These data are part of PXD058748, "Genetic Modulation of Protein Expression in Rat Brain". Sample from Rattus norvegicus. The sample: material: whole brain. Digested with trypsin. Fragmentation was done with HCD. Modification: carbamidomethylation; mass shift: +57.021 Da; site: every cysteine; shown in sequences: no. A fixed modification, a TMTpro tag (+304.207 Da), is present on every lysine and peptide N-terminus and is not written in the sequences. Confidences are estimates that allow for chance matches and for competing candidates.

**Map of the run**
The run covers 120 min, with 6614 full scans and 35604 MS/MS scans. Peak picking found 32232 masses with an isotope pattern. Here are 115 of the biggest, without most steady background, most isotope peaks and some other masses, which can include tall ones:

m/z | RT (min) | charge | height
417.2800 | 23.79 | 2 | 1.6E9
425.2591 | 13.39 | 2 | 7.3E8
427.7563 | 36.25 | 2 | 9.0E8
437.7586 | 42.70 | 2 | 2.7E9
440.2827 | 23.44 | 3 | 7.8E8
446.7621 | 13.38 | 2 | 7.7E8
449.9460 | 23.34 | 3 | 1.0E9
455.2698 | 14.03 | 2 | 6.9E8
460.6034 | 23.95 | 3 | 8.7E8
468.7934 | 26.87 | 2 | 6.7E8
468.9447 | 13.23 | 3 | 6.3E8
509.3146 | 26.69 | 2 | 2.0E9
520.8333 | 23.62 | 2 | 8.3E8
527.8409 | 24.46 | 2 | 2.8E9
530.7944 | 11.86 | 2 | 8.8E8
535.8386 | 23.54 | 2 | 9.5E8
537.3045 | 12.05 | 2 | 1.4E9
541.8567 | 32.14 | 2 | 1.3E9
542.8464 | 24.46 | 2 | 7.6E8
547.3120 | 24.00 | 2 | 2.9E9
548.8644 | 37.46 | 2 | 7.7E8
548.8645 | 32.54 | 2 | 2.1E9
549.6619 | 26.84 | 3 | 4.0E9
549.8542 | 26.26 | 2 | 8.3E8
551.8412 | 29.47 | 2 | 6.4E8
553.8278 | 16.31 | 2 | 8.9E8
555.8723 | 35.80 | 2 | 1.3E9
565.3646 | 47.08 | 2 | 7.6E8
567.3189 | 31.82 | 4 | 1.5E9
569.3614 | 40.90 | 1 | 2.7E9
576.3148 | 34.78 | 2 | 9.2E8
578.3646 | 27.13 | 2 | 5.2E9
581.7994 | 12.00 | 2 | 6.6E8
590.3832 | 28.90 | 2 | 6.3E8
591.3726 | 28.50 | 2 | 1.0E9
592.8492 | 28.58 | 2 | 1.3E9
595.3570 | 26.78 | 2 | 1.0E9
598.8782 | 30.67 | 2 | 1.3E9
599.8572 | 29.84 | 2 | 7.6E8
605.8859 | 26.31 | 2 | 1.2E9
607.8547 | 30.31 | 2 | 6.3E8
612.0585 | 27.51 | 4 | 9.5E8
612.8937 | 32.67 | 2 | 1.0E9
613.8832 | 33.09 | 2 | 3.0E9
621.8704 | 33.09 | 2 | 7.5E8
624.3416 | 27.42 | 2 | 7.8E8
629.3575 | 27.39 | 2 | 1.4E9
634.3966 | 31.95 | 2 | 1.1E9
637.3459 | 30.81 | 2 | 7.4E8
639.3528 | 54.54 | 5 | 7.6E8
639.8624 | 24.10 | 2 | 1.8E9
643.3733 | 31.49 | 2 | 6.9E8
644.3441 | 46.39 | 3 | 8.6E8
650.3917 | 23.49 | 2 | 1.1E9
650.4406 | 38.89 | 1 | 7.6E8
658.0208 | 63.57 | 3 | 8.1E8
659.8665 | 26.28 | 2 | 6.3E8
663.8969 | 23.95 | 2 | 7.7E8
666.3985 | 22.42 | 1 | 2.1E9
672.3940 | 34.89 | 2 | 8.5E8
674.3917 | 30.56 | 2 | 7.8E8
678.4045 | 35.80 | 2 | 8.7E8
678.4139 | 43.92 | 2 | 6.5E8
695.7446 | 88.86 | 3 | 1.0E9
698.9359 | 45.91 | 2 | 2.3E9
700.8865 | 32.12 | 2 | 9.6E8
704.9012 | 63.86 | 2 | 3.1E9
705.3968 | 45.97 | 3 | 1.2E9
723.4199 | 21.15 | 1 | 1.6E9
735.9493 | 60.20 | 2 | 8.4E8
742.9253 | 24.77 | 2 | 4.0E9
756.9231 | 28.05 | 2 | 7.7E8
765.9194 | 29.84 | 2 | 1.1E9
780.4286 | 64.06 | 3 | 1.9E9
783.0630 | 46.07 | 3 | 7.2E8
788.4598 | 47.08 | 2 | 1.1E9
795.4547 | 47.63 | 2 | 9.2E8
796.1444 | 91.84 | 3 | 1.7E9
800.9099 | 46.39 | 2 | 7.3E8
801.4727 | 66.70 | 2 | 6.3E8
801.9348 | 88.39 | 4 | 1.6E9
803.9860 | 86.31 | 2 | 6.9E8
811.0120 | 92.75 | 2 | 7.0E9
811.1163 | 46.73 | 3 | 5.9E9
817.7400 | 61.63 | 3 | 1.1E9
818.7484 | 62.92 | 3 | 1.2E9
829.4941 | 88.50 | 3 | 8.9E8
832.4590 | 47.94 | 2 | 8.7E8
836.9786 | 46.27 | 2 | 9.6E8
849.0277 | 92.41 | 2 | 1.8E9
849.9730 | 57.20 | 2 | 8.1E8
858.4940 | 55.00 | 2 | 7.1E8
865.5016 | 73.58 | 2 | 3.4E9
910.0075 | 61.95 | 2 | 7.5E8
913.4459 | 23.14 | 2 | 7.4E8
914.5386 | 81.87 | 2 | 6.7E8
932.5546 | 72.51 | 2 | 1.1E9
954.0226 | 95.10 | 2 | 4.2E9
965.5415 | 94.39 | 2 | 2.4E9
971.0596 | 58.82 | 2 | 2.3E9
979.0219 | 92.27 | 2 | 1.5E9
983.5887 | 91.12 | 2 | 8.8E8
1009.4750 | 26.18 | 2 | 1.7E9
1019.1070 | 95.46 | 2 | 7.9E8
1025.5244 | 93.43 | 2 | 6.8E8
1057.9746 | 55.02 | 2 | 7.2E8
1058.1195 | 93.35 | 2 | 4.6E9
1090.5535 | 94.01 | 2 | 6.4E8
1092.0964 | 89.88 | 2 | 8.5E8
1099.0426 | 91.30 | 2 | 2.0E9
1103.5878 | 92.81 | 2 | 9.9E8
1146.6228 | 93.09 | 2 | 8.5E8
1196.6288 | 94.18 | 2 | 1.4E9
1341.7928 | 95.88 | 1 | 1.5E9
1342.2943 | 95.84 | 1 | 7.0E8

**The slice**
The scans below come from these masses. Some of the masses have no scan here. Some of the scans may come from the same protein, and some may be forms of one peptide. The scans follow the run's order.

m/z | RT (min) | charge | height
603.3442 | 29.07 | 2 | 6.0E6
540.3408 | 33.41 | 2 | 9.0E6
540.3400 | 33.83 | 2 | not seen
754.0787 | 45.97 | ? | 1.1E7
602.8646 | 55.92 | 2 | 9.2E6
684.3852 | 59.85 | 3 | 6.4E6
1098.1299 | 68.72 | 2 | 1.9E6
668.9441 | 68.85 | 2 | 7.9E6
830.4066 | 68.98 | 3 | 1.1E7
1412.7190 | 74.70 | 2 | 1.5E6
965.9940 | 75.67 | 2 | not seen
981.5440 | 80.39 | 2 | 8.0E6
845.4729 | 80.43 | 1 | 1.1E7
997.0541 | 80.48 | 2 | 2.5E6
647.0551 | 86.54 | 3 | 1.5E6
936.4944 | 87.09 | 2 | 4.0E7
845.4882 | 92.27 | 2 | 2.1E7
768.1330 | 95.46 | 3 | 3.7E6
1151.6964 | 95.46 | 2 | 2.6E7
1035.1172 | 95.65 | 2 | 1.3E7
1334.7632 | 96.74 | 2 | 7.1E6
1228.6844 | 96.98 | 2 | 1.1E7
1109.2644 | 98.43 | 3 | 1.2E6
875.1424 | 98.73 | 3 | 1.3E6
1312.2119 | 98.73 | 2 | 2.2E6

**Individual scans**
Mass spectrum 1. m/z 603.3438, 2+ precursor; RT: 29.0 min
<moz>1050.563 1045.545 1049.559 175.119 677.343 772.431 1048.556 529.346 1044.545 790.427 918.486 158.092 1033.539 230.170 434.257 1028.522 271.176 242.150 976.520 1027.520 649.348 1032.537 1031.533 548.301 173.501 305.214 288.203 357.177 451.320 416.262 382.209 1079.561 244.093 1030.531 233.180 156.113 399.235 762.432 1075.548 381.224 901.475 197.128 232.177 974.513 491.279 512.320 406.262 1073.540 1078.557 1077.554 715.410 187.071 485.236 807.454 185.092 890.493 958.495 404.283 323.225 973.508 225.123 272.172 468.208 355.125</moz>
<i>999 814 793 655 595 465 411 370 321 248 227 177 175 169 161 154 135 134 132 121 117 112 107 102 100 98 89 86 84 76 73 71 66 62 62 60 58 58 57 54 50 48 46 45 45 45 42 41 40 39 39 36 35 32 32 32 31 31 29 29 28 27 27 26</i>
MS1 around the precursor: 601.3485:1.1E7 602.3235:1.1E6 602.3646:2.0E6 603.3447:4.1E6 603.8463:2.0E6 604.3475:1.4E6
Proposed peptide: EGGELQLR
How sure: 99%
From: Lysosomal alpha-glucosidase (Gaa, A6HL76)
Interpreted peaks: 175.119 is y1 | 677.343 is b4 | 772.431 is y7 | 529.346 is y4 | 790.427 is b5 | 918.486 is b6 | 158.092 is y1-NH3 | 434.257 is b1 | 271.176 is y2-NH3 | 649.348 is a4 | 548.301 is b3 | 305.214 is intact tag | 288.203 is y2 | 357.177 is internal-GGEL | 416.262 is y3 | 244.093 is internal-GGE | 399.235 is y3-NH3 | 762.432 is a5 | 491.279 is b2 | 512.320 is y4-NH3 | 406.262 is a1 | 715.410 is y6 | 890.493 is a6

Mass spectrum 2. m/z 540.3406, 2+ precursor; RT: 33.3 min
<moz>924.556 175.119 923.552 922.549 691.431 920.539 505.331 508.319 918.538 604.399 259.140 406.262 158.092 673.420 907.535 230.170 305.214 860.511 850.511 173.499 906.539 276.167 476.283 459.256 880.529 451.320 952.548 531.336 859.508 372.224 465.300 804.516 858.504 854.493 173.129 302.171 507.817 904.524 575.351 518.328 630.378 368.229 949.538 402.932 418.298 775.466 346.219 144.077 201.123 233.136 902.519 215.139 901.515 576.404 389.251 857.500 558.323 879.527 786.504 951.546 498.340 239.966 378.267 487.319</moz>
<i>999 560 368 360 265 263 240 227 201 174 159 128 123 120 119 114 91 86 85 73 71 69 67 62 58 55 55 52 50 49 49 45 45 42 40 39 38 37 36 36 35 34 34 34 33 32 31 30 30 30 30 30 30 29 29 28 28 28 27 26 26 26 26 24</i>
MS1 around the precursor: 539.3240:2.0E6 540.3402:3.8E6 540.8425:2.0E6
Proposed peptide: TVVSLTR
How sure: 99%
From: ATP-dependent translocase ABCB1 (Abcb1, P43245)
Interpreted peaks: 175.119 is y1 | 691.431 is b4 | 505.331 is b2 | 604.399 is b3 | 259.140 is y2-NH3 | 406.262 is b1 | 158.092 is y1-NH3 | 673.420 is b4-H2O | 305.214 is intact tag | 276.167 is y2 | 476.283 is y4 | 459.256 is y4-NH3 | 531.336 is prec-H2O(2+) | 372.224 is y3-NH3 | 804.516 is b5 | 302.171 is internal-SLT | 575.351 is y5 | 576.404 is a3 | 389.251 is y3 | 558.323 is y5-NH3 | 786.504 is b5-H2O | 378.267 is a1 | 487.319 is b2-H2O

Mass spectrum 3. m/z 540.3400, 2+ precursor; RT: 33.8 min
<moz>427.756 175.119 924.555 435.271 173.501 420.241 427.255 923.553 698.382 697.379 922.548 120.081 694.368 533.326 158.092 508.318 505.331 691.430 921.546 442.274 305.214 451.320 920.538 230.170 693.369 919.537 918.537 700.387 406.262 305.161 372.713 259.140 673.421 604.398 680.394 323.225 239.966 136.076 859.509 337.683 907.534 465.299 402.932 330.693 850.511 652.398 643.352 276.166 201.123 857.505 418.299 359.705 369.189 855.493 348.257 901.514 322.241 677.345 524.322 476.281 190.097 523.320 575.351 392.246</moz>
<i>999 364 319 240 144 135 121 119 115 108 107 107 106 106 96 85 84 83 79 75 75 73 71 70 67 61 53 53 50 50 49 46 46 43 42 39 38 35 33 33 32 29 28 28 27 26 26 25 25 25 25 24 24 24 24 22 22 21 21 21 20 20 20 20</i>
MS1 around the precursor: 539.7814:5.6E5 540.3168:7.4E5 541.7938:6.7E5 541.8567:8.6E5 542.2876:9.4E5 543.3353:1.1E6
Same precursor as scan 2. The peaks in common include scan 2's b1, b2, b3, b4, y1, y2, y4 and y5.
Proposed peptide: TVVSLTR
How sure: 98%
From: ATP-dependent translocase ABCB1 (Abcb1, P43245)
Interpreted peaks: 175.119 is y1 | 158.092 is y1-NH3 | 505.331 is b2 | 691.430 is b4 | 305.214 is intact tag | 406.262 is b1 | 259.140 is y2-NH3 | 673.421 is b4-H2O | 604.398 is b3 | 276.166 is y2 | 476.281 is y4 | 575.351 is y5

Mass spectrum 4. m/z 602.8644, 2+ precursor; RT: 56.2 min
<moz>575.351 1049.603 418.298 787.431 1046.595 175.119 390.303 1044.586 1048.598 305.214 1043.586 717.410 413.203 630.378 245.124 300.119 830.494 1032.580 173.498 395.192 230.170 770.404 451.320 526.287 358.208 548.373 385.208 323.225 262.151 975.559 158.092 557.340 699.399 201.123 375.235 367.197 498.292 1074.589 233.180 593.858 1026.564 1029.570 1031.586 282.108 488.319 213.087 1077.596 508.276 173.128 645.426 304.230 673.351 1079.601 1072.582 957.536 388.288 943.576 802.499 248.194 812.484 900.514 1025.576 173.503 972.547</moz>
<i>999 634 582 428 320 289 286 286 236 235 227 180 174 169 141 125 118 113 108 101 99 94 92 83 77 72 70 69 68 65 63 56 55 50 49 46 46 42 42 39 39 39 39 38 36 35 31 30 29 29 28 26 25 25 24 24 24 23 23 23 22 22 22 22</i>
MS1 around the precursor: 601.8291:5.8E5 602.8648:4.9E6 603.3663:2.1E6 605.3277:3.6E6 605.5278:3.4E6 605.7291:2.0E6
Proposed peptide: IPDSIISR
How sure: 99%
From: Gephyrin (Gphn, Q03555)
Interpreted peaks: 575.351 is y5 | 418.298 is b1 | 787.431 is y7 | 175.119 is y1 | 390.303 is a1 | 305.214 is intact tag | 717.410 is b4 | 413.203 is internal-PDSI | 630.378 is b3 | 245.124 is y2-NH3 | 300.119 is internal-PDS | 830.494 is b5 | 770.404 is y7-NH3 | 526.287 is internal-PDSII | 358.208 is y3-NH3 | 262.151 is y2 | 158.092 is y1-NH3 | 557.340 is y5-H2O | 699.399 is b4-H2O | 201.123 is internal-SI | 375.235 is y3 | 593.858 is prec-H2O(2+) | 282.108 is internal-PDS-H2O | 488.319 is y4 | 213.087 is internal-PD | 173.128 is internal-SI-CO | 673.351 is y6-NH3 | 943.576 is b6 | 802.499 is a5 | 812.484 is b5-H2O

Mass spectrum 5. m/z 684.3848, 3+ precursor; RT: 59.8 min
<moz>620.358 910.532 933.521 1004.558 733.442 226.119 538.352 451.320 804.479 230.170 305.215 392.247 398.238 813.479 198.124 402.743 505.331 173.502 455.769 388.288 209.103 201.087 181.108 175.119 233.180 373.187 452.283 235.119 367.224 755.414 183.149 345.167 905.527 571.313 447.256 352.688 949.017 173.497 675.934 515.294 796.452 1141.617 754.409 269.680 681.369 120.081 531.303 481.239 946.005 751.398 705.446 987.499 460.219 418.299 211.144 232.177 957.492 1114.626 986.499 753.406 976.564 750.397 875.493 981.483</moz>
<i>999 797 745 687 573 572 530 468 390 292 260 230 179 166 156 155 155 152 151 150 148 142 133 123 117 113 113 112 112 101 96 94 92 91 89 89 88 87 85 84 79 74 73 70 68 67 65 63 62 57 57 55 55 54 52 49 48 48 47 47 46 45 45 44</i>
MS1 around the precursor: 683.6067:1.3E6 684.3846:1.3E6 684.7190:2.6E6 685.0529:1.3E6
Proposed peptide: SLDIAEAHPQFSK
How sure: 99%
From: BR serine/threonine kinase 2 (Brsk2, A0A8I5ZLC7)
Interpreted peaks: 620.358 is b3 | 910.532 is y5 | 933.521 is b6 | 1004.558 is b7 | 733.442 is b4 | 226.119 is internal-PQ | 538.352 is y2 | 451.320 is y1 | 804.479 is b5 | 305.215 is intact tag | 392.247 is b1 | 398.238 is y4-H2O(2+) | 813.479 is y4 | 198.124 is internal-PQ-CO | 505.331 is b2 | 455.769 is y5(2+) | 209.103 is internal-AH | 201.087 is internal-AE | 181.108 is internal-AH-CO | 373.187 is internal-PQF | 235.119 is internal-HP | 905.527 is a6 | 571.313 is b8(2+) | 447.256 is y5-NH3(2+) | 515.294 is y6-H2O(2+) | 796.452 is y4-NH3 | 1141.617 is b8 | 269.680 is y2(2+) | 120.081 is immonium F | 705.446 is a4 | 460.219 is internal-PQFS | 976.564 is a7

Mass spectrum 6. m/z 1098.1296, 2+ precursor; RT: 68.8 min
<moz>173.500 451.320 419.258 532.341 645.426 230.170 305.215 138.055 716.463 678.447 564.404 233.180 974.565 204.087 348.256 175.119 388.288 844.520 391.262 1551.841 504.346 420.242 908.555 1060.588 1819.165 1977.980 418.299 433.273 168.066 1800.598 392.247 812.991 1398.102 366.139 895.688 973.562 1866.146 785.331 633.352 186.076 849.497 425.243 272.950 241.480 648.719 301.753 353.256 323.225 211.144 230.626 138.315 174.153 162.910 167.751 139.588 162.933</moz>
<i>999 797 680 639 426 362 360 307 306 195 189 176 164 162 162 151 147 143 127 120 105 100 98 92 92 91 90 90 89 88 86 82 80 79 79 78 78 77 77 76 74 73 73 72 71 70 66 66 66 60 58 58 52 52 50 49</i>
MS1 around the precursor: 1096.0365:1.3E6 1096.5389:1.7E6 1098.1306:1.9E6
Proposed peptide: NLLAQESVETQNLK
How sure: 99%
From: Afadin- and alpha-actinin-binding protein (Ssx2ip, Q8CGZ2)
Interpreted peaks: 451.320 is y1 | 419.258 is b1 | 532.341 is b2 | 645.426 is b3 | 305.215 is intact tag | 716.463 is b4 | 678.447 is y3 | 564.404 is y2 | 844.520 is b5 | 391.262 is a1 | 504.346 is a2 | 1060.588 is b7 | 973.562 is b6

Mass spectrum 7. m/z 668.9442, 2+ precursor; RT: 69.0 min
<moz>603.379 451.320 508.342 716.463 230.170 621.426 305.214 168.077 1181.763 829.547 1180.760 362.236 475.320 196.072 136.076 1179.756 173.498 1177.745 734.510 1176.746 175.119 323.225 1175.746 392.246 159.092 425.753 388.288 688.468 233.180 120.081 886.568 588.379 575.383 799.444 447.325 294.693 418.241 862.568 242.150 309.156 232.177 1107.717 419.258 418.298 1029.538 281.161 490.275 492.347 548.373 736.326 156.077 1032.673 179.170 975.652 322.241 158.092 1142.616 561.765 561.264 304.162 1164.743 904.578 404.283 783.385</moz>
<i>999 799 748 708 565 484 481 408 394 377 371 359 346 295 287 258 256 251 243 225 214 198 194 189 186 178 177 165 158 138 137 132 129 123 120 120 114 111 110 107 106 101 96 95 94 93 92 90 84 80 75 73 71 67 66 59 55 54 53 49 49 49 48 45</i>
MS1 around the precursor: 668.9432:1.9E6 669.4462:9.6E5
Proposed peptide: GLQILGK
How sure: 90%
From: Potassium voltage-gated channel subfamily A member 6 (Kcna6, P17659) (or a close relative)
Interpreted peaks: 603.379 is b3 | 451.320 is y1 | 508.342 is y2 | 716.463 is b4 | 621.426 is y3 | 305.214 is intact tag | 829.547 is b5 | 362.236 is b1 | 475.320 is b2 | 734.510 is y4 | 688.468 is a4 | 886.568 is b6 | 575.383 is a3 | 447.325 is a2 | 862.568 is y5 | 242.150 is internal-LQ | 975.652 is y6

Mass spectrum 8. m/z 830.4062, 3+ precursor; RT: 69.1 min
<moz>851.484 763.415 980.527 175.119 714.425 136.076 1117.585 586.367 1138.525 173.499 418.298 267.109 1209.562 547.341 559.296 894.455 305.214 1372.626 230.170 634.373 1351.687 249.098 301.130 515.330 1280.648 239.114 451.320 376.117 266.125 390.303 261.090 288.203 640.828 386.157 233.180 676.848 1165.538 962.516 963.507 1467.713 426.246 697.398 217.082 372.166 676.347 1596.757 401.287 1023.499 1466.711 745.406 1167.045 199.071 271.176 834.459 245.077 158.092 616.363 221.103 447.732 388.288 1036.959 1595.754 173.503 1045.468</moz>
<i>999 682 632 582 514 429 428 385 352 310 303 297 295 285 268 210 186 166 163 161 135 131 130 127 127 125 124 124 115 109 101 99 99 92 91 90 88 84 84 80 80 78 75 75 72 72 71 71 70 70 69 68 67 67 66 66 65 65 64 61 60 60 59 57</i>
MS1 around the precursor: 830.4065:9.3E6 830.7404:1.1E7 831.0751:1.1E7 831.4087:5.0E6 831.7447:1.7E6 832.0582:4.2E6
Proposed peptide: LESEMEDAYHEHQANLLR
How sure: 99%
From: Splicing factor proline and glutamine rich (Sfpq, A0ABZ3NND6)
Interpreted peaks: 851.484 is y7 | 763.415 is b4 | 980.527 is y8 | 175.119 is y1 | 714.425 is y6 | 136.076 is immonium Y | 1117.585 is y9 | 586.367 is y5 | 1138.525 is b7 | 418.298 is b1 | 267.109 is internal-HE | 1209.562 is b8 | 547.341 is b2 | 559.296 is y9(2+) | 894.455 is b5 | 305.214 is intact tag | 1372.626 is b9 | 634.373 is b3 | 1351.687 is y11 | 249.098 is internal-HE-H2O | 301.130 is internal-YH | 515.330 is y4 | 1280.648 is y10 | 239.114 is internal-HE-CO | 376.117 is internal-MED | 266.125 is internal-HQ | 390.303 is a1 | 261.090 is internal-EM | 288.203 is y2 | 640.828 is y10(2+) | 676.848 is y11(2+) 13C | 962.516 is y8-H2O | 963.507 is y8-NH3 | 1467.713 is y12 13C | 426.246 is y7(2+) | 697.398 is y6-NH3 | 217.082 is internal-ES | 372.166 is internal-AYH | 676.347 is y11(2+) | 1596.757 is y13 13C | 401.287 is y3 | 1023.499 is b6 | 1466.711 is y12 | 745.406 is b4-H2O | 199.071 is internal-ES-H2O | 271.176 is y2-NH3 | 834.459 is y7-NH3 | 245.077 is internal-ED | 158.092 is y1-NH3 | 616.363 is b3-H2O | 1595.754 is y13

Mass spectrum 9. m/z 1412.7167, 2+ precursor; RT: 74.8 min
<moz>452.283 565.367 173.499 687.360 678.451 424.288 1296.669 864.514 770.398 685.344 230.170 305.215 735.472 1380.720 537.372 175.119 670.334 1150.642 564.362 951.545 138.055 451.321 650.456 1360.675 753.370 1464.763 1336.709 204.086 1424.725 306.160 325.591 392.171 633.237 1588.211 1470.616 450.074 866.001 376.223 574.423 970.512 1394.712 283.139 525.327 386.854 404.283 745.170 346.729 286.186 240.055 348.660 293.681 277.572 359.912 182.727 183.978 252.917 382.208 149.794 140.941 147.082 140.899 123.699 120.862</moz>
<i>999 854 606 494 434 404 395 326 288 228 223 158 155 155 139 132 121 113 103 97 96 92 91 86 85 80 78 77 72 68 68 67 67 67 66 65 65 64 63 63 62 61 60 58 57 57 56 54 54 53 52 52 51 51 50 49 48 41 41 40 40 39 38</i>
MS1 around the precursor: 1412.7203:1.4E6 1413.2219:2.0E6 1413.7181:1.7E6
Proposed peptide: FIIGESQAGEQPTQTVM[+15.9949]PGQVMR
How sure: 99%
From: Gephyrin (Gphn, Q03555)
Interpreted peaks: 452.283 is b1 | 565.367 is b2 | 687.360 is y6 | 678.451 is b3 | 424.288 is a1 | 1296.669 is y12-CH4SO | 864.514 is b5 | 770.398 is y7-CH4SO | 305.215 is intact tag | 735.472 is b4 | 1380.720 is prec-CH4SO(2+) | 537.372 is a2 | 175.119 is y1 | 670.334 is y6-NH3 | 1150.642 is b8 | 951.545 is b6 | 650.456 is a3 | 1360.675 is y12 | 1464.763 is b11 | 1336.709 is b10 | 1424.725 is y13-CH4SO | 306.160 is y2 | 970.512 is y9-CH4SO | 283.139 is internal-PGQ | 382.208 is internal-PGQV

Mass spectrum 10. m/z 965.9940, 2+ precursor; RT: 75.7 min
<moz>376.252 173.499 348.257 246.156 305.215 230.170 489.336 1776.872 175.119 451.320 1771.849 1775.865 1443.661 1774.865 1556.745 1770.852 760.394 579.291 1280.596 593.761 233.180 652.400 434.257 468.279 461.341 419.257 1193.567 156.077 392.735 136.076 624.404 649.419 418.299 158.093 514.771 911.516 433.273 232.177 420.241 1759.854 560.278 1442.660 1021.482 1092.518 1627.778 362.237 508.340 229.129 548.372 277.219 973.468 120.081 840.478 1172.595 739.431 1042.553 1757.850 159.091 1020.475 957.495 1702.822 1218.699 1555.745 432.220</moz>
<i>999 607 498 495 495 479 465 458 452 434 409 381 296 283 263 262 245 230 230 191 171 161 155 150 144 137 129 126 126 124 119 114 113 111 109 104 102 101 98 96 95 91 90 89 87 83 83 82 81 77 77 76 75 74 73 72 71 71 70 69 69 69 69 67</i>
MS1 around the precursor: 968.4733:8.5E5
Proposed peptide: ALYSTAMESIQGEAR
How sure: 99%
From: Phosphatidylinositol 4-phosphate 5-kinase type-1 alpha (Pip5k1a, D3ZSI8)
Interpreted peaks: 376.252 is b1 | 348.257 is a1 | 246.156 is y2 | 305.215 is intact tag | 489.336 is b2 | 175.119 is y1 | 760.394 is y7 | 652.400 is b3 | 461.341 is a2 | 136.076 is immonium Y | 624.404 is a3 | 158.093 is y1-NH3 | 911.516 is b6 | 560.278 is y5 | 1442.660 is y13 | 1021.482 is y9 13C | 229.129 is y2-NH3 | 840.478 is b5 | 739.431 is b4 | 1042.553 is b7 | 1020.475 is y9 | 1555.745 is y14 | 432.220 is y4

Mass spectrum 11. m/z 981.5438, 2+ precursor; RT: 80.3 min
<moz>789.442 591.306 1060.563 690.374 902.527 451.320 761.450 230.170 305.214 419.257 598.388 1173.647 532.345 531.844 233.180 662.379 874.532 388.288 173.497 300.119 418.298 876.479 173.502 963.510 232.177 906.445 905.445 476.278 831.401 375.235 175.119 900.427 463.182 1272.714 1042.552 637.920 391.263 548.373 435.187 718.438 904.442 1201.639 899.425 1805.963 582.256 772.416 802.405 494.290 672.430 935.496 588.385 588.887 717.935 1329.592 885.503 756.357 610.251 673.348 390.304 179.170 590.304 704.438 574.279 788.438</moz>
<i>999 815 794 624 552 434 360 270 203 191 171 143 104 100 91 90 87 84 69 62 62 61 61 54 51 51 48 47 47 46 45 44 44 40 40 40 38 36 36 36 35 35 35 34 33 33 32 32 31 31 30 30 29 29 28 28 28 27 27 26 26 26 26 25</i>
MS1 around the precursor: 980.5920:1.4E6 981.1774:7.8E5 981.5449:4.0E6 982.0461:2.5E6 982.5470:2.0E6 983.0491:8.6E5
Proposed peptide: NGDVVIPSDYFK
How sure: 99%
From: Neogenin (Neo1, P97603)
Interpreted peaks: 789.442 is b5 | 591.306 is b3 | 1060.563 is y6 | 690.374 is b4 | 902.527 is b6 | 451.320 is y1 | 761.450 is y3 | 305.214 is intact tag | 419.257 is b1 | 598.388 is y2 | 1173.647 is y7 | 662.379 is a4 | 874.532 is a6 | 300.119 is internal-PSD | 876.479 is y4 | 963.510 is y5 | 476.278 is b2 | 463.182 is internal-PSDY | 1272.714 is y8 | 1042.552 is y6-H2O | 391.263 is a1 | 1201.639 is b9 | 772.416 is y11(2+) | 885.503 is b6-NH3 | 610.251 is internal-PSDYF | 673.348 is b4-NH3 | 574.279 is b3-NH3

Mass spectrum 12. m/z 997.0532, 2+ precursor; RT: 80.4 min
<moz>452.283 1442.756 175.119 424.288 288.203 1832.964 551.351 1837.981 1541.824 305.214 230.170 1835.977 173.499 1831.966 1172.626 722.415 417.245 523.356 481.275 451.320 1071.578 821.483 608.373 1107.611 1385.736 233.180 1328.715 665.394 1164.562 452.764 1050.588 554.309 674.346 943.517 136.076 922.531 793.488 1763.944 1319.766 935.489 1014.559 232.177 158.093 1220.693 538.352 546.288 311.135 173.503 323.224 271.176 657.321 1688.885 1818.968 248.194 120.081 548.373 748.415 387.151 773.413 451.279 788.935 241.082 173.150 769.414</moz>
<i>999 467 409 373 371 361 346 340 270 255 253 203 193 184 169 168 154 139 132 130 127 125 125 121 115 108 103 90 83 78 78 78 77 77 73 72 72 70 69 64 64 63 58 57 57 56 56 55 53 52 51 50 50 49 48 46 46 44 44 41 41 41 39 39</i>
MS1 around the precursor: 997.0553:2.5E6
Proposed peptide: FVGGGVTGAGLVQEEIR
How sure: 99%
From: Poly(ADP-ribose) glycohydrolase (Parg, Q9QYM2)
Interpreted peaks: 452.283 is b1 | 1442.756 is y15 | 175.119 is y1 | 424.288 is a1 | 288.203 is y2 | 551.351 is b2 | 1541.824 is y16 | 305.214 is intact tag | 1172.626 is y11 | 722.415 is b5 | 417.245 is y3 | 523.356 is a2 | 1071.578 is y10 | 821.483 is b6 | 608.373 is b3 | 1107.611 is b10 | 1385.736 is y14 | 1328.715 is y13 | 665.394 is b4 | 1050.588 is b9 | 674.346 is y5 | 943.517 is y8 | 922.531 is b7 | 793.488 is a6 | 1319.766 is b12 | 1014.559 is y9 | 158.093 is y1-NH3 | 1220.693 is b11 | 546.288 is y4 | 271.176 is y2-NH3 | 657.321 is y5-NH3 | 1688.885 is b15-NH3 | 120.081 is immonium F | 387.151 is internal-QEE | 773.413 is y6

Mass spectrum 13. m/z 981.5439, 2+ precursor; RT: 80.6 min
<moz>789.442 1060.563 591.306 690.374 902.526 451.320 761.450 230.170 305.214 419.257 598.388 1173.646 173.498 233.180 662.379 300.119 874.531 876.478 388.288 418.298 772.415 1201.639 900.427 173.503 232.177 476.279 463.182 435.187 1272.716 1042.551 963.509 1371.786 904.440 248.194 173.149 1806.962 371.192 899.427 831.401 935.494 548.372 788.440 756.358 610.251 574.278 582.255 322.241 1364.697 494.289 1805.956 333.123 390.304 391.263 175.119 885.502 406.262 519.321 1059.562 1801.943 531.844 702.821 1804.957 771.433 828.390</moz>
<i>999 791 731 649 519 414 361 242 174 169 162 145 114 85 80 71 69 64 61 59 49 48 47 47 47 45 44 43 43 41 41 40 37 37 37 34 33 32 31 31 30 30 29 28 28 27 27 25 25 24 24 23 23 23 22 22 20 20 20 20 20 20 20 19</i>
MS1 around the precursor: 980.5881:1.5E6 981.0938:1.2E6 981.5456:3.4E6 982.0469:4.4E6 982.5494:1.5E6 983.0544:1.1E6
Same precursor as scan 11 and at about the same time. Shared peaks include scan 11's y2, y3, y4, y5, y6, y7, y8 and y11(2+).
Proposed peptide: NGDVVIPSDYFK
How sure: 99%
From: Neogenin (Neo1, P97603)
Interpreted peaks: 789.442 is b5 | 1060.563 is y6 | 591.306 is b3 | 690.374 is b4 | 902.526 is b6 | 451.320 is y1 | 761.450 is y3 | 305.214 is intact tag | 419.257 is b1 | 598.388 is y2 | 1173.646 is y7 | 662.379 is a4 | 300.119 is internal-PSD | 874.531 is a6 | 876.478 is y4 | 772.415 is y11(2+) | 1201.639 is b9 | 476.279 is b2 | 463.182 is internal-PSDY | 1272.716 is y8 | 1042.551 is y6-H2O | 963.509 is y5 | 1371.786 is y9 | 371.192 is internal-GDVV | 610.251 is internal-PSDYF | 574.278 is b3-NH3 | 1364.697 is b10 | 391.263 is a1 | 885.502 is b6-NH3 | 771.433 is b5-H2O

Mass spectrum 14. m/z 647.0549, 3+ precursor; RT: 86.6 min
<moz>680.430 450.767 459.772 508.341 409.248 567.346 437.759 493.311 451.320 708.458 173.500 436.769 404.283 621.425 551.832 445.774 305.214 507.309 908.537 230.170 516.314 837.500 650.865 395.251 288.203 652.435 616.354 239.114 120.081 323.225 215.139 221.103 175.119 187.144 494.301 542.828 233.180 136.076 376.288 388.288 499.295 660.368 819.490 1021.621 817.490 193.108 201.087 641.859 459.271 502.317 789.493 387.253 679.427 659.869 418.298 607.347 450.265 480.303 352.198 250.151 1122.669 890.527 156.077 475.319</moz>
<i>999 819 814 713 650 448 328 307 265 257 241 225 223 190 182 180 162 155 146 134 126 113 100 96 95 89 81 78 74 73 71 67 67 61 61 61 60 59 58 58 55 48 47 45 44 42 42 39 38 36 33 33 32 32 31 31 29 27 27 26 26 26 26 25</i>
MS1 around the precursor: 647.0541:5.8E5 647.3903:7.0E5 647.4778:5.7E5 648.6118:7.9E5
Proposed peptide: VYLHTLAESIGK
How sure: 99%
From: Guanylate cyclase soluble subunit alpha-1 (Gucy1a1, P19686)
Interpreted peaks: 680.430 is b3 | 450.767 is b5-H2O(2+) | 459.772 is b5(2+) | 508.341 is y2 | 409.248 is b4(2+) | 567.346 is b2 | 451.320 is y1 | 708.458 is y4 | 404.283 is b1 | 621.425 is y3 | 551.832 is b7(2+) | 305.214 is intact tag | 507.309 is b6-H2O(2+) | 908.537 is y6 | 516.314 is b6(2+) | 837.500 is y5 | 650.865 is b9-H2O(2+) | 652.435 is a3 | 616.354 is b8(2+) | 239.114 is internal-HT | 215.139 is internal-TL | 221.103 is internal-HT-H2O | 187.144 is internal-TL-CO | 542.828 is b7-H2O(2+) | 136.076 is immonium Y | 376.288 is a1 | 660.368 is b9(2+) 13C | 819.490 is y5-H2O | 1021.621 is y7 | 817.490 is b4 | 201.087 is internal-AE | 789.493 is a4 | 659.869 is b9(2+) | 607.347 is b8-H2O(2+) | 352.198 is internal-LHT | 1122.669 is y8 | 890.527 is y6-H2O

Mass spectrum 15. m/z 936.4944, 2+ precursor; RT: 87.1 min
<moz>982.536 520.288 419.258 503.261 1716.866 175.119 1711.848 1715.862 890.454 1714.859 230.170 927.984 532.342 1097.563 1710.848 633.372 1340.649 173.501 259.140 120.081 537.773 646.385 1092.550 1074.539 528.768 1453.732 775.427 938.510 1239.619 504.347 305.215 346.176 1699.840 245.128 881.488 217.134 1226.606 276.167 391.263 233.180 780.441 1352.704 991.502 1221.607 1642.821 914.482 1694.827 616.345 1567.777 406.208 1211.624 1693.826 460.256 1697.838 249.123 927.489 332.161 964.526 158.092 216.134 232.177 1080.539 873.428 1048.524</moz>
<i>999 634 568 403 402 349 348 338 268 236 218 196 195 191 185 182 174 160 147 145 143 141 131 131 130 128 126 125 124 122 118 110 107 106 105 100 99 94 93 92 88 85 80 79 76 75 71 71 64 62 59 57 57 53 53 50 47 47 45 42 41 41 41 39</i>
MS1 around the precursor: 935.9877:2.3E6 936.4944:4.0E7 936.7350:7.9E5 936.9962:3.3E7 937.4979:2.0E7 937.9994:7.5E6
Proposed peptide: NLNEDTTFLPFTR
How sure: 99%
From: Thimet oligopeptidase (Thop1, P24155)
Interpreted peaks: 982.536 is y8 | 520.288 is y4 | 419.258 is b1 | 503.261 is y4-NH3 | 175.119 is y1 | 890.454 is b5 | 927.984 is prec-NH3(2+) | 532.342 is b2 | 1097.563 is y9 | 633.372 is y5 | 1340.649 is y11 | 259.140 is y2-NH3 | 120.081 is immonium F | 646.385 is b3 | 1092.550 is b7 | 1074.539 is b7-H2O | 1453.732 is y12 | 775.427 is b4 | 1239.619 is b8 | 504.347 is a2 | 305.215 is intact tag | 346.176 is internal-PFT | 245.128 is internal-PF | 881.488 is y7 | 217.134 is internal-PF-CO | 1226.606 is y10 | 276.167 is y2 | 391.263 is a1 | 780.441 is y6 | 1352.704 is b9 | 991.502 is b6 | 1221.607 is b8-H2O | 616.345 is y5-NH3 | 406.208 is y3-NH3 | 1211.624 is a8 | 249.123 is internal-TF | 927.489 is prec-H2O(2+) | 964.526 is y8-H2O | 158.092 is y1-NH3 | 1080.539 is y9-NH3 | 873.428 is b5-NH3

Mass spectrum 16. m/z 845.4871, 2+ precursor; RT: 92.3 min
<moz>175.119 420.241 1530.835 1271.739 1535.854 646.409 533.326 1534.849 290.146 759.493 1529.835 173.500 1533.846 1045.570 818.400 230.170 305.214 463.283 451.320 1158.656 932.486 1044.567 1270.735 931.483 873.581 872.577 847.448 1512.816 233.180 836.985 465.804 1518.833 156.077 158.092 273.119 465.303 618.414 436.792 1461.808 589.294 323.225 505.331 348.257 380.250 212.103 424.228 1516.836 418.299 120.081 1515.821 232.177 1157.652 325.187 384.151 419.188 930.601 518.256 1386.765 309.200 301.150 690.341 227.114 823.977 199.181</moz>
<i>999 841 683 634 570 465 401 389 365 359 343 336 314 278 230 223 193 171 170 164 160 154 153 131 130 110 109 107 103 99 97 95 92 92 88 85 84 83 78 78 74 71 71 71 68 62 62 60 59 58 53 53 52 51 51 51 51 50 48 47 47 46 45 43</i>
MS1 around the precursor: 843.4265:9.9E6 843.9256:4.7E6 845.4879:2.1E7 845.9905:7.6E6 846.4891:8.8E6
Proposed peptide: DLILLGATAVEDR
How sure: 99%
From: Phospholipid-transporting ATPase (Atp11a, D4A7K5)
Interpreted peaks: 175.119 is y1 | 420.241 is b1 | 646.409 is b3 | 533.326 is b2 | 290.146 is y2 | 759.493 is b4 | 818.400 is y8 | 305.214 is intact tag | 1044.567 is y10 | 1270.735 is y12 | 931.483 is y9 | 872.577 is b5 | 158.092 is y1-NH3 | 273.119 is y2-NH3 | 618.414 is a3 | 589.294 is y5 | 505.331 is a2 | 1157.652 is y11 | 419.188 is y3 | 518.256 is y4 | 301.150 is internal-GATA | 690.341 is y6

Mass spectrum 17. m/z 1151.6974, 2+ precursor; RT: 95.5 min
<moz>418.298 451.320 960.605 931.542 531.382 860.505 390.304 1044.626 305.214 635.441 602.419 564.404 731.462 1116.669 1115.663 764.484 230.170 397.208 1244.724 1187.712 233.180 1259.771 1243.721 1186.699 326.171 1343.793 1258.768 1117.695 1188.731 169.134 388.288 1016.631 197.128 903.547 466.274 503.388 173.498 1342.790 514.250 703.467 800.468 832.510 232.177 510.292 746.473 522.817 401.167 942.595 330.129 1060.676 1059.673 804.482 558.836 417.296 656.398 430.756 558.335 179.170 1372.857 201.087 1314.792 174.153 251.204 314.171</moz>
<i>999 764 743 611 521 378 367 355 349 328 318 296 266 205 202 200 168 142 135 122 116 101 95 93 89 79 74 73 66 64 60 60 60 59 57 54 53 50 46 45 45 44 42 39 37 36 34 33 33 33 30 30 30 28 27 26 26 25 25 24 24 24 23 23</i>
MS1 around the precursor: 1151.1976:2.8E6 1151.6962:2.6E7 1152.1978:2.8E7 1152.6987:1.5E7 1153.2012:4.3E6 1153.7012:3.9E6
Proposed peptide: IIAEEAIAAGVPVEALK
How sure: 99%
From: a variant or close relative of Guanylate cyclase soluble subunit alpha-1 (Gucy1a1, P19686)
Interpreted peaks: 418.298 is b1 | 451.320 is y1 | 960.605 is y6 | 931.542 is b6 | 531.382 is b2 | 860.505 is b5 | 390.304 is a1 | 1044.626 is b7 | 305.214 is intact tag | 635.441 is y3 | 602.419 is b3 | 564.404 is y2 | 731.462 is b4 | 1116.669 is b8 13C | 1115.663 is b8 | 764.484 is y4 | 397.208 is internal-PVEA | 1244.724 is b10 13C | 1187.712 is b9 13C | 1259.771 is y10 13C | 1243.721 is b10 | 1186.699 is b9 | 326.171 is internal-PVE | 1343.793 is b11 13C | 1258.768 is y10 | 169.134 is internal-VP-CO | 1016.631 is a7 | 197.128 is internal-VP | 903.547 is a6 | 503.388 is a2 | 1342.790 is b11 | 703.467 is a4 | 832.510 is a5 | 510.292 is internal-PVEAL | 746.473 is y4-H2O | 401.167 is internal-AEEA | 942.595 is y6-H2O | 330.129 is internal-AEE | 1060.676 is y7 13C | 1059.673 is y7 | 201.087 is internal-AE | 1314.792 is a11 | 314.171 is internal-IAE

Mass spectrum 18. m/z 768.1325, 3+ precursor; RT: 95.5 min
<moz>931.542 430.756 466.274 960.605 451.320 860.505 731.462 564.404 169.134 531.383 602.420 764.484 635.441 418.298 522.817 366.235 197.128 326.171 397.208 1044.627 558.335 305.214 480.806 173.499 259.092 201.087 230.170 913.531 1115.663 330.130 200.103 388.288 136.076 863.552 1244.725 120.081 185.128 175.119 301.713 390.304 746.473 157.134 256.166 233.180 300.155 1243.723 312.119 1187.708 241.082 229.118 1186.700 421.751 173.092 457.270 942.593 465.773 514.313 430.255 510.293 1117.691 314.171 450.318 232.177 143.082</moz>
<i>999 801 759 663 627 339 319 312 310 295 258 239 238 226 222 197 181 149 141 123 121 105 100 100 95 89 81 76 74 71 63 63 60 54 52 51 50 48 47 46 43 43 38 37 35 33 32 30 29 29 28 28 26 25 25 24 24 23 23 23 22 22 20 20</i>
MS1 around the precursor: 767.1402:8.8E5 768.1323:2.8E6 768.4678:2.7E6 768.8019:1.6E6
The same neutral mass as scan 17, in a different charge state and at about the same time. Recurring here: scan 17's b8, b9, b10, y1, y2, y3, y4 and y6.
Proposed peptide: IIAEEAIAAGVPVEALK
How sure: 99%
From: a variant or close relative of Guanylate cyclase soluble subunit alpha-1 (Gucy1a1, P19686)
Interpreted peaks: 931.542 is b6 | 960.605 is y6 | 451.320 is y1 | 860.505 is b5 | 731.462 is b4 | 564.404 is y2 | 169.134 is internal-VP-CO | 531.383 is b2 | 602.420 is b3 | 764.484 is y4 | 635.441 is y3 | 418.298 is b1 | 197.128 is internal-VP | 326.171 is internal-PVE | 397.208 is internal-PVEA | 1044.627 is b7 | 305.214 is intact tag | 480.806 is y6(2+) | 259.092 is internal-EE | 201.087 is internal-AE | 913.531 is b6-H2O | 1115.663 is b8 | 330.130 is internal-AEE | 200.103 is internal-AAG | 863.552 is y5 | 185.128 is internal-IA | 390.304 is a1 | 746.473 is y4-H2O | 157.134 is internal-IA-CO | 256.166 is internal-AIA | 300.155 is internal-VEA | 1243.723 is b10 | 312.119 is internal-AEE-H2O | 1187.708 is b9 13C | 241.082 is internal-EE-H2O | 229.118 is internal-VE | 1186.700 is b9 | 173.092 is internal-AE-CO | 942.593 is y6-H2O | 510.293 is internal-PVEAL | 314.171 is internal-IAE | 143.082 is internal-AA

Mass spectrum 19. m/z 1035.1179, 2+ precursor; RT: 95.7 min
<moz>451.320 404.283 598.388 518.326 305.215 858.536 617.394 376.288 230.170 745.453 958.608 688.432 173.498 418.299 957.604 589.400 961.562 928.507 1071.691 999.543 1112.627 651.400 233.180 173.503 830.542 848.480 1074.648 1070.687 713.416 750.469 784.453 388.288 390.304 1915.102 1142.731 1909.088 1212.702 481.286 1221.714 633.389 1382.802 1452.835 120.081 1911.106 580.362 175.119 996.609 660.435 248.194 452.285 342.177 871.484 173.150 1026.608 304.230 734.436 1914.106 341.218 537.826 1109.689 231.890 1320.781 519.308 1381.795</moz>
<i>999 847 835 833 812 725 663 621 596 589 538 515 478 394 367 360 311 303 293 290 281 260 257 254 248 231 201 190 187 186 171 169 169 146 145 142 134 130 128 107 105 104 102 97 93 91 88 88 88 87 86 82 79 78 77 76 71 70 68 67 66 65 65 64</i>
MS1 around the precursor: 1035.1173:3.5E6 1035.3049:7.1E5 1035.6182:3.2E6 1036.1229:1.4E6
Proposed peptide: VNVAGLVLAGSADFK
How sure: 99%
From: Eukaryotic peptide chain release factor subunit 1 (Etf1, Q5U2Q7)
Interpreted peaks: 451.320 is y1 | 404.283 is b1 | 598.388 is y2 | 518.326 is b2 | 305.215 is intact tag | 858.536 is b6 | 617.394 is b3 | 376.288 is a1 | 745.453 is b5 | 688.432 is b4 | 957.604 is b7 | 589.400 is a3 | 928.507 is y6 | 999.543 is y7 | 1112.627 is y8 | 830.542 is a6 | 1070.687 is b8 | 713.416 is y3 | 784.453 is y4 | 1382.802 is y11 13C | 1452.835 is y12 | 120.081 is immonium F | 660.435 is a4 | 342.177 is internal-NVAG | 871.484 is y5 | 1026.608 is prec-NH3(2+) | 341.218 is internal-VAGL | 1381.795 is y11

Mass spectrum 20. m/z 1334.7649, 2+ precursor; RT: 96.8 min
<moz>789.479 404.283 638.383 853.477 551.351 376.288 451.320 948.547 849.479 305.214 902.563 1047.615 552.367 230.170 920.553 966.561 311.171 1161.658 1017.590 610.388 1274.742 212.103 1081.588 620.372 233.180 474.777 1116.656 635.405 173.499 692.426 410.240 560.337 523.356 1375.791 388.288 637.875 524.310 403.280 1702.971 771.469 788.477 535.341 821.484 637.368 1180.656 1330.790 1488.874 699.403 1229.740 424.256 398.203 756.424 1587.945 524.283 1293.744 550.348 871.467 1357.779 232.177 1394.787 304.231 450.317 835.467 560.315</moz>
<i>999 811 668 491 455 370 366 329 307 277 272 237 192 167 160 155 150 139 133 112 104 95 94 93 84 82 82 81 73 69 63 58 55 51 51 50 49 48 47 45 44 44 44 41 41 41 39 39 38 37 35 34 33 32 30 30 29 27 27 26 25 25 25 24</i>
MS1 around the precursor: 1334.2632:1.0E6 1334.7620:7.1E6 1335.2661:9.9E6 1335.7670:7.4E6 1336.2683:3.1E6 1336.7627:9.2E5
Proposed peptide: VFSPNVVNLTLVDLPGM[+15.9949]TK
How sure: 99%
From: Dynamin-1-like protein (Dnm1l, O35303)
Interpreted peaks: 789.479 is y5-CH4SO | 404.283 is b1 | 638.383 is b3 | 853.477 is y5 | 551.351 is b2 | 376.288 is a1 | 451.320 is y1 | 948.547 is b6 | 849.479 is b5 | 305.214 is intact tag | 902.563 is y6-CH4SO | 1047.615 is b7 | 552.367 is y2 | 920.553 is a6 | 966.561 is y6 | 311.171 is internal-PNV | 1161.658 is b8 | 1017.590 is y7-CH4SO | 610.388 is a3 | 1274.742 is b9 | 212.103 is internal-PN | 1081.588 is y7 | 620.372 is b3-H2O | 1116.656 is y8-CH4SO | 635.405 is y3-CH4SO | 692.426 is y4-CH4SO | 410.240 is internal-PNVV | 523.356 is a2 | 1375.791 is b10 | 1702.971 is b13 | 535.341 is y2-NH3 | 821.484 is a5 | 637.368 is internal-PNVVNL | 1180.656 is y8 | 1330.790 is y10-CH4SO | 1488.874 is b11 | 699.403 is y3 | 1229.740 is y9-CH4SO | 398.203 is internal-SPNV | 756.424 is y4 | 1587.945 is b12 | 524.283 is internal-PNVVN | 1293.744 is y9 | 1357.779 is b10-H2O | 1394.787 is y10 | 835.467 is y5-H2O

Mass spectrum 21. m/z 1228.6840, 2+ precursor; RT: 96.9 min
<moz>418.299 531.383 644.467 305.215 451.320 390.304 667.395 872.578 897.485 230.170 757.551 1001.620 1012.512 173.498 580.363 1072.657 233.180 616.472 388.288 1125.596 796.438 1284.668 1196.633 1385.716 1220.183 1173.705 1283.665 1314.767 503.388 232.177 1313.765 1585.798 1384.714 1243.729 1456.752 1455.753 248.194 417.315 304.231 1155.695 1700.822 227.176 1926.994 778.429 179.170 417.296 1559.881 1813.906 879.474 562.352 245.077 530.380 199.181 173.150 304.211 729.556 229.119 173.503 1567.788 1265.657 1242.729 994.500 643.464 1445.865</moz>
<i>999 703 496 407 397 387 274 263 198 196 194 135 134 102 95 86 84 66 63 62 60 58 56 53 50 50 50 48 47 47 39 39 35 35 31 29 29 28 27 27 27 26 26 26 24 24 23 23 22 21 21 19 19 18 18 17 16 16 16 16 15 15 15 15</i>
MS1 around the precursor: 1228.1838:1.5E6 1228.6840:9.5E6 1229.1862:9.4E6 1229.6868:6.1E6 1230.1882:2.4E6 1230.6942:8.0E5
Proposed peptide: ILLLDEATSALDTESEK
How sure: 99%
From: ATP-dependent translocase ABCB1 (Abcb1, P43245) (or a close relative)
Interpreted peaks: 418.299 is b1 | 531.383 is b2 | 644.467 is b3 | 305.215 is intact tag | 451.320 is y1 | 390.304 is a1 | 667.395 is y3 | 872.578 is b5 | 897.485 is y5 | 757.551 is b4 | 1001.620 is b6 | 1012.512 is y6 | 580.363 is y2 | 1072.657 is b7 | 616.472 is a3 | 1125.596 is y7 | 796.438 is y4 | 1284.668 is y9 13C | 1196.633 is y8 | 1385.716 is y10 13C | 1220.183 is prec-NH3(2+) | 1173.705 is b8 | 1283.665 is y9 | 1314.767 is b10-H2O 13C | 503.388 is a2 | 1313.765 is b10-H2O | 1384.714 is y10 | 1456.752 is y11 13C | 1455.753 is y11 | 1155.695 is b8-H2O | 227.176 is internal-LL | 778.429 is y4-H2O | 1559.881 is b12 | 879.474 is y5-H2O | 562.352 is y2-H2O | 245.077 is internal-DE | 199.181 is internal-LL-CO | 729.556 is a4 | 229.119 is internal-LD | 1265.657 is y9-H2O | 1242.729 is b9-H2O | 994.500 is y6-H2O

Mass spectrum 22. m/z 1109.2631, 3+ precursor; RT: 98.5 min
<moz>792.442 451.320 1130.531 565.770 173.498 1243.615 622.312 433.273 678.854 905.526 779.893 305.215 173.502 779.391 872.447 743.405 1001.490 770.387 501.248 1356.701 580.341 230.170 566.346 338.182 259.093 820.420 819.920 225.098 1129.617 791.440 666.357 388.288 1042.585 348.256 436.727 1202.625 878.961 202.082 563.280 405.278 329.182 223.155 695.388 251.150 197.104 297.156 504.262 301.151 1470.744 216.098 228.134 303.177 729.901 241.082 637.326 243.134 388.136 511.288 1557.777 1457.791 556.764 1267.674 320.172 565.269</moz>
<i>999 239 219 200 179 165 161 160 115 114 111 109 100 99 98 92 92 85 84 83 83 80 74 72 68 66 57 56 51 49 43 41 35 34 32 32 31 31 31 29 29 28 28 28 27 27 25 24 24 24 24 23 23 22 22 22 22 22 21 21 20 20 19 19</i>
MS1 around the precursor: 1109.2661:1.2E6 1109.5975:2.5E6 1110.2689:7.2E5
Proposed peptide: QFYEEELINSVVISQLSHIPEDK
How sure: 99%
From: Tuberin (Tsc2, P49816)
Interpreted peaks: 792.442 is y4 | 451.320 is y1 | 1130.531 is b6 | 1243.615 is b7 | 433.273 is b1 | 905.526 is y5 | 305.215 is intact tag | 872.447 is b4 | 743.405 is b3 | 1001.490 is b5 | 1356.701 is b8 | 580.341 is b2 | 566.346 is y2 | 338.182 is internal-LSH | 259.093 is internal-EE | 225.098 is internal-SH | 1129.617 is y7 | 1042.585 is y6 | 1202.625 is b18-NH3(2+) | 202.082 is internal-NS | 405.278 is a1 | 329.182 is internal-ISQ | 223.155 is internal-HI-CO | 695.388 is y3 | 251.150 is internal-HI | 197.104 is internal-SH-CO | 301.151 is internal-NSV | 1470.744 is b9 | 216.098 is internal-SQ | 228.134 is internal-IN | 241.082 is internal-EE-H2O | 243.134 is internal-EL | 388.136 is internal-EEE | 1557.777 is b10 | 1457.791 is y10 | 1267.674 is b19(2+) | 320.172 is internal-LSH-H2O

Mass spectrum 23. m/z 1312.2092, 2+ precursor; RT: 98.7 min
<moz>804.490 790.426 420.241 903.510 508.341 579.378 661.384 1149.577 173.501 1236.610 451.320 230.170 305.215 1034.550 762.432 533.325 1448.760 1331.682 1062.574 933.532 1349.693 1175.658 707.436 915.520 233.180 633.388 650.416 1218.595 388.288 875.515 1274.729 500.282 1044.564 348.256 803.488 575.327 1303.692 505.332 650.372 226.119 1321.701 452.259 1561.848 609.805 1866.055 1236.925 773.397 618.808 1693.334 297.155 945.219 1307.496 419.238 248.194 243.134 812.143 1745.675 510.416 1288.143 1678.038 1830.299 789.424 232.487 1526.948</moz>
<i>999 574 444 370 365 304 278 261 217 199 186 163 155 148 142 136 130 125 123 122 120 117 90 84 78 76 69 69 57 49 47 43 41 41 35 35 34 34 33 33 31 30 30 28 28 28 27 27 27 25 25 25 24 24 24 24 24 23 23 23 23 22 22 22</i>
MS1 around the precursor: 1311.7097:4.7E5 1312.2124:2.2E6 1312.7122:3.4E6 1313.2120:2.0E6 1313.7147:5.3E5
Proposed peptide: DLQEIMDSLVLEEPGAAGK
How sure: 99%
From: Pleckstrin homology-like domain, family B, member 1 (Phldb1, A0ABK0LXJ5)
Interpreted peaks: 804.490 is y6 | 790.426 is b4 | 420.241 is b1 | 903.510 is b5 | 508.341 is y2 | 579.378 is y3 | 661.384 is b3 | 1149.577 is b7 | 1236.610 is b8 | 451.320 is y1 | 305.215 is intact tag | 1034.550 is b6 | 762.432 is a4 | 533.325 is b2 | 1448.760 is b10 | 1331.682 is b9-H2O | 1062.574 is y8 | 933.532 is y7 | 1349.693 is b9 | 1175.658 is y9 | 707.436 is y5 | 915.520 is y7-H2O | 633.388 is a3 | 650.416 is y4 | 1218.595 is b8-H2O | 875.515 is a5 | 1274.729 is y10 | 1044.564 is y8-H2O | 1303.692 is prec-NH3(2+) | 505.332 is a2 | 226.119 is internal-PGA | 1321.701 is a9 | 1561.848 is b11 | 773.397 is b4-NH3 | 297.155 is internal-PGAA | 243.134 is internal-EI

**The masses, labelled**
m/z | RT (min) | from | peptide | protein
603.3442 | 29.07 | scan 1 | EGGELQLR | Gaa
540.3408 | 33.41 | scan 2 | TVVSLTR | Abcb1
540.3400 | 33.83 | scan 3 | TVVSLTR | Abcb1
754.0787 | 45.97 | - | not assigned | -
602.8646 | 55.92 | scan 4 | IPDSIISR | Gphn
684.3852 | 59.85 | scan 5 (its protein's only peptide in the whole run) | SLDIAEAHPQFSK | Brsk2 (rests on one peptide)
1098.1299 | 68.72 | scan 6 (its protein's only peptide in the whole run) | NLLAQESVETQNLK | Ssx2ip (rests on one peptide)
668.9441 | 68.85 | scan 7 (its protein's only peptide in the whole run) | GLQILGK | Kcna6 (or a close relative) (rests on one peptide)
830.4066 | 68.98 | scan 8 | LESEMEDAYHEHQANLLR | Sfpq
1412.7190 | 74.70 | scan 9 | FIIGESQAGEQPTQTVM[+15.9949]PGQVMR | Gphn
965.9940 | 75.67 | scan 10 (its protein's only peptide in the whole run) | ALYSTAMESIQGEAR | Pip5k1a (rests on one peptide)
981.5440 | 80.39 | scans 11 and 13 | NGDVVIPSDYFK | Neo1
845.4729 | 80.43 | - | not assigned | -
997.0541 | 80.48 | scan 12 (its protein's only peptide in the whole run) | FVGGGVTGAGLVQEEIR | Parg (rests on one peptide)
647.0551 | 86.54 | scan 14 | VYLHTLAESIGK | Gucy1a1
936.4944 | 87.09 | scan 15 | NLNEDTTFLPFTR | Thop1
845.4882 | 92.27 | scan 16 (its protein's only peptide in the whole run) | DLILLGATAVEDR | Atp11a (rests on one peptide)
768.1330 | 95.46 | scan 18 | IIAEEAIAAGVPVEALK | a variant or close relative of Gucy1a1
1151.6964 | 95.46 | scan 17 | IIAEEAIAAGVPVEALK | a variant or close relative of Gucy1a1
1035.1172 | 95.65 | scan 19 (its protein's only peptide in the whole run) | VNVAGLVLAGSADFK | Etf1 (rests on one peptide)
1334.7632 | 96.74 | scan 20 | VFSPNVVNLTLVDLPGM[+15.9949]TK | Dnm1l
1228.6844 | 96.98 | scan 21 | ILLLDEATSALDTESEK | Abcb1 (or a close relative)
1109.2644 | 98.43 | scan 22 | QFYEEELINSVVISQLSHIPEDK | Tsc2
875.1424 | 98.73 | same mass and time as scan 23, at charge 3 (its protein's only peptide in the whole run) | DLQEIMDSLVLEEPGAAGK | Phldb1 (rests on one peptide)
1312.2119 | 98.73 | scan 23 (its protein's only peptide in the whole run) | DLQEIMDSLVLEEPGAAGK | Phldb1 (rests on one peptide)

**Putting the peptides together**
- Scans 2, 3 and 21: 2 peptides of ATP-dependent translocase ABCB1 (Abcb1, P43245). These scans cover residues 906-912 and 1195-1211 of its 1277 residues. 1 of the peptides could also come from a close relative.
- Scans 4 and 9: 2 peptides of Gephyrin (Gphn, Q03555). These scans cover residues 257-264 and 420-442 of its 768 residues.
- Scans 14, 17 and 18: 2 peptides of Guanylate cyclase soluble subunit alpha-1 (Gucy1a1, P19686) or of its close relatives.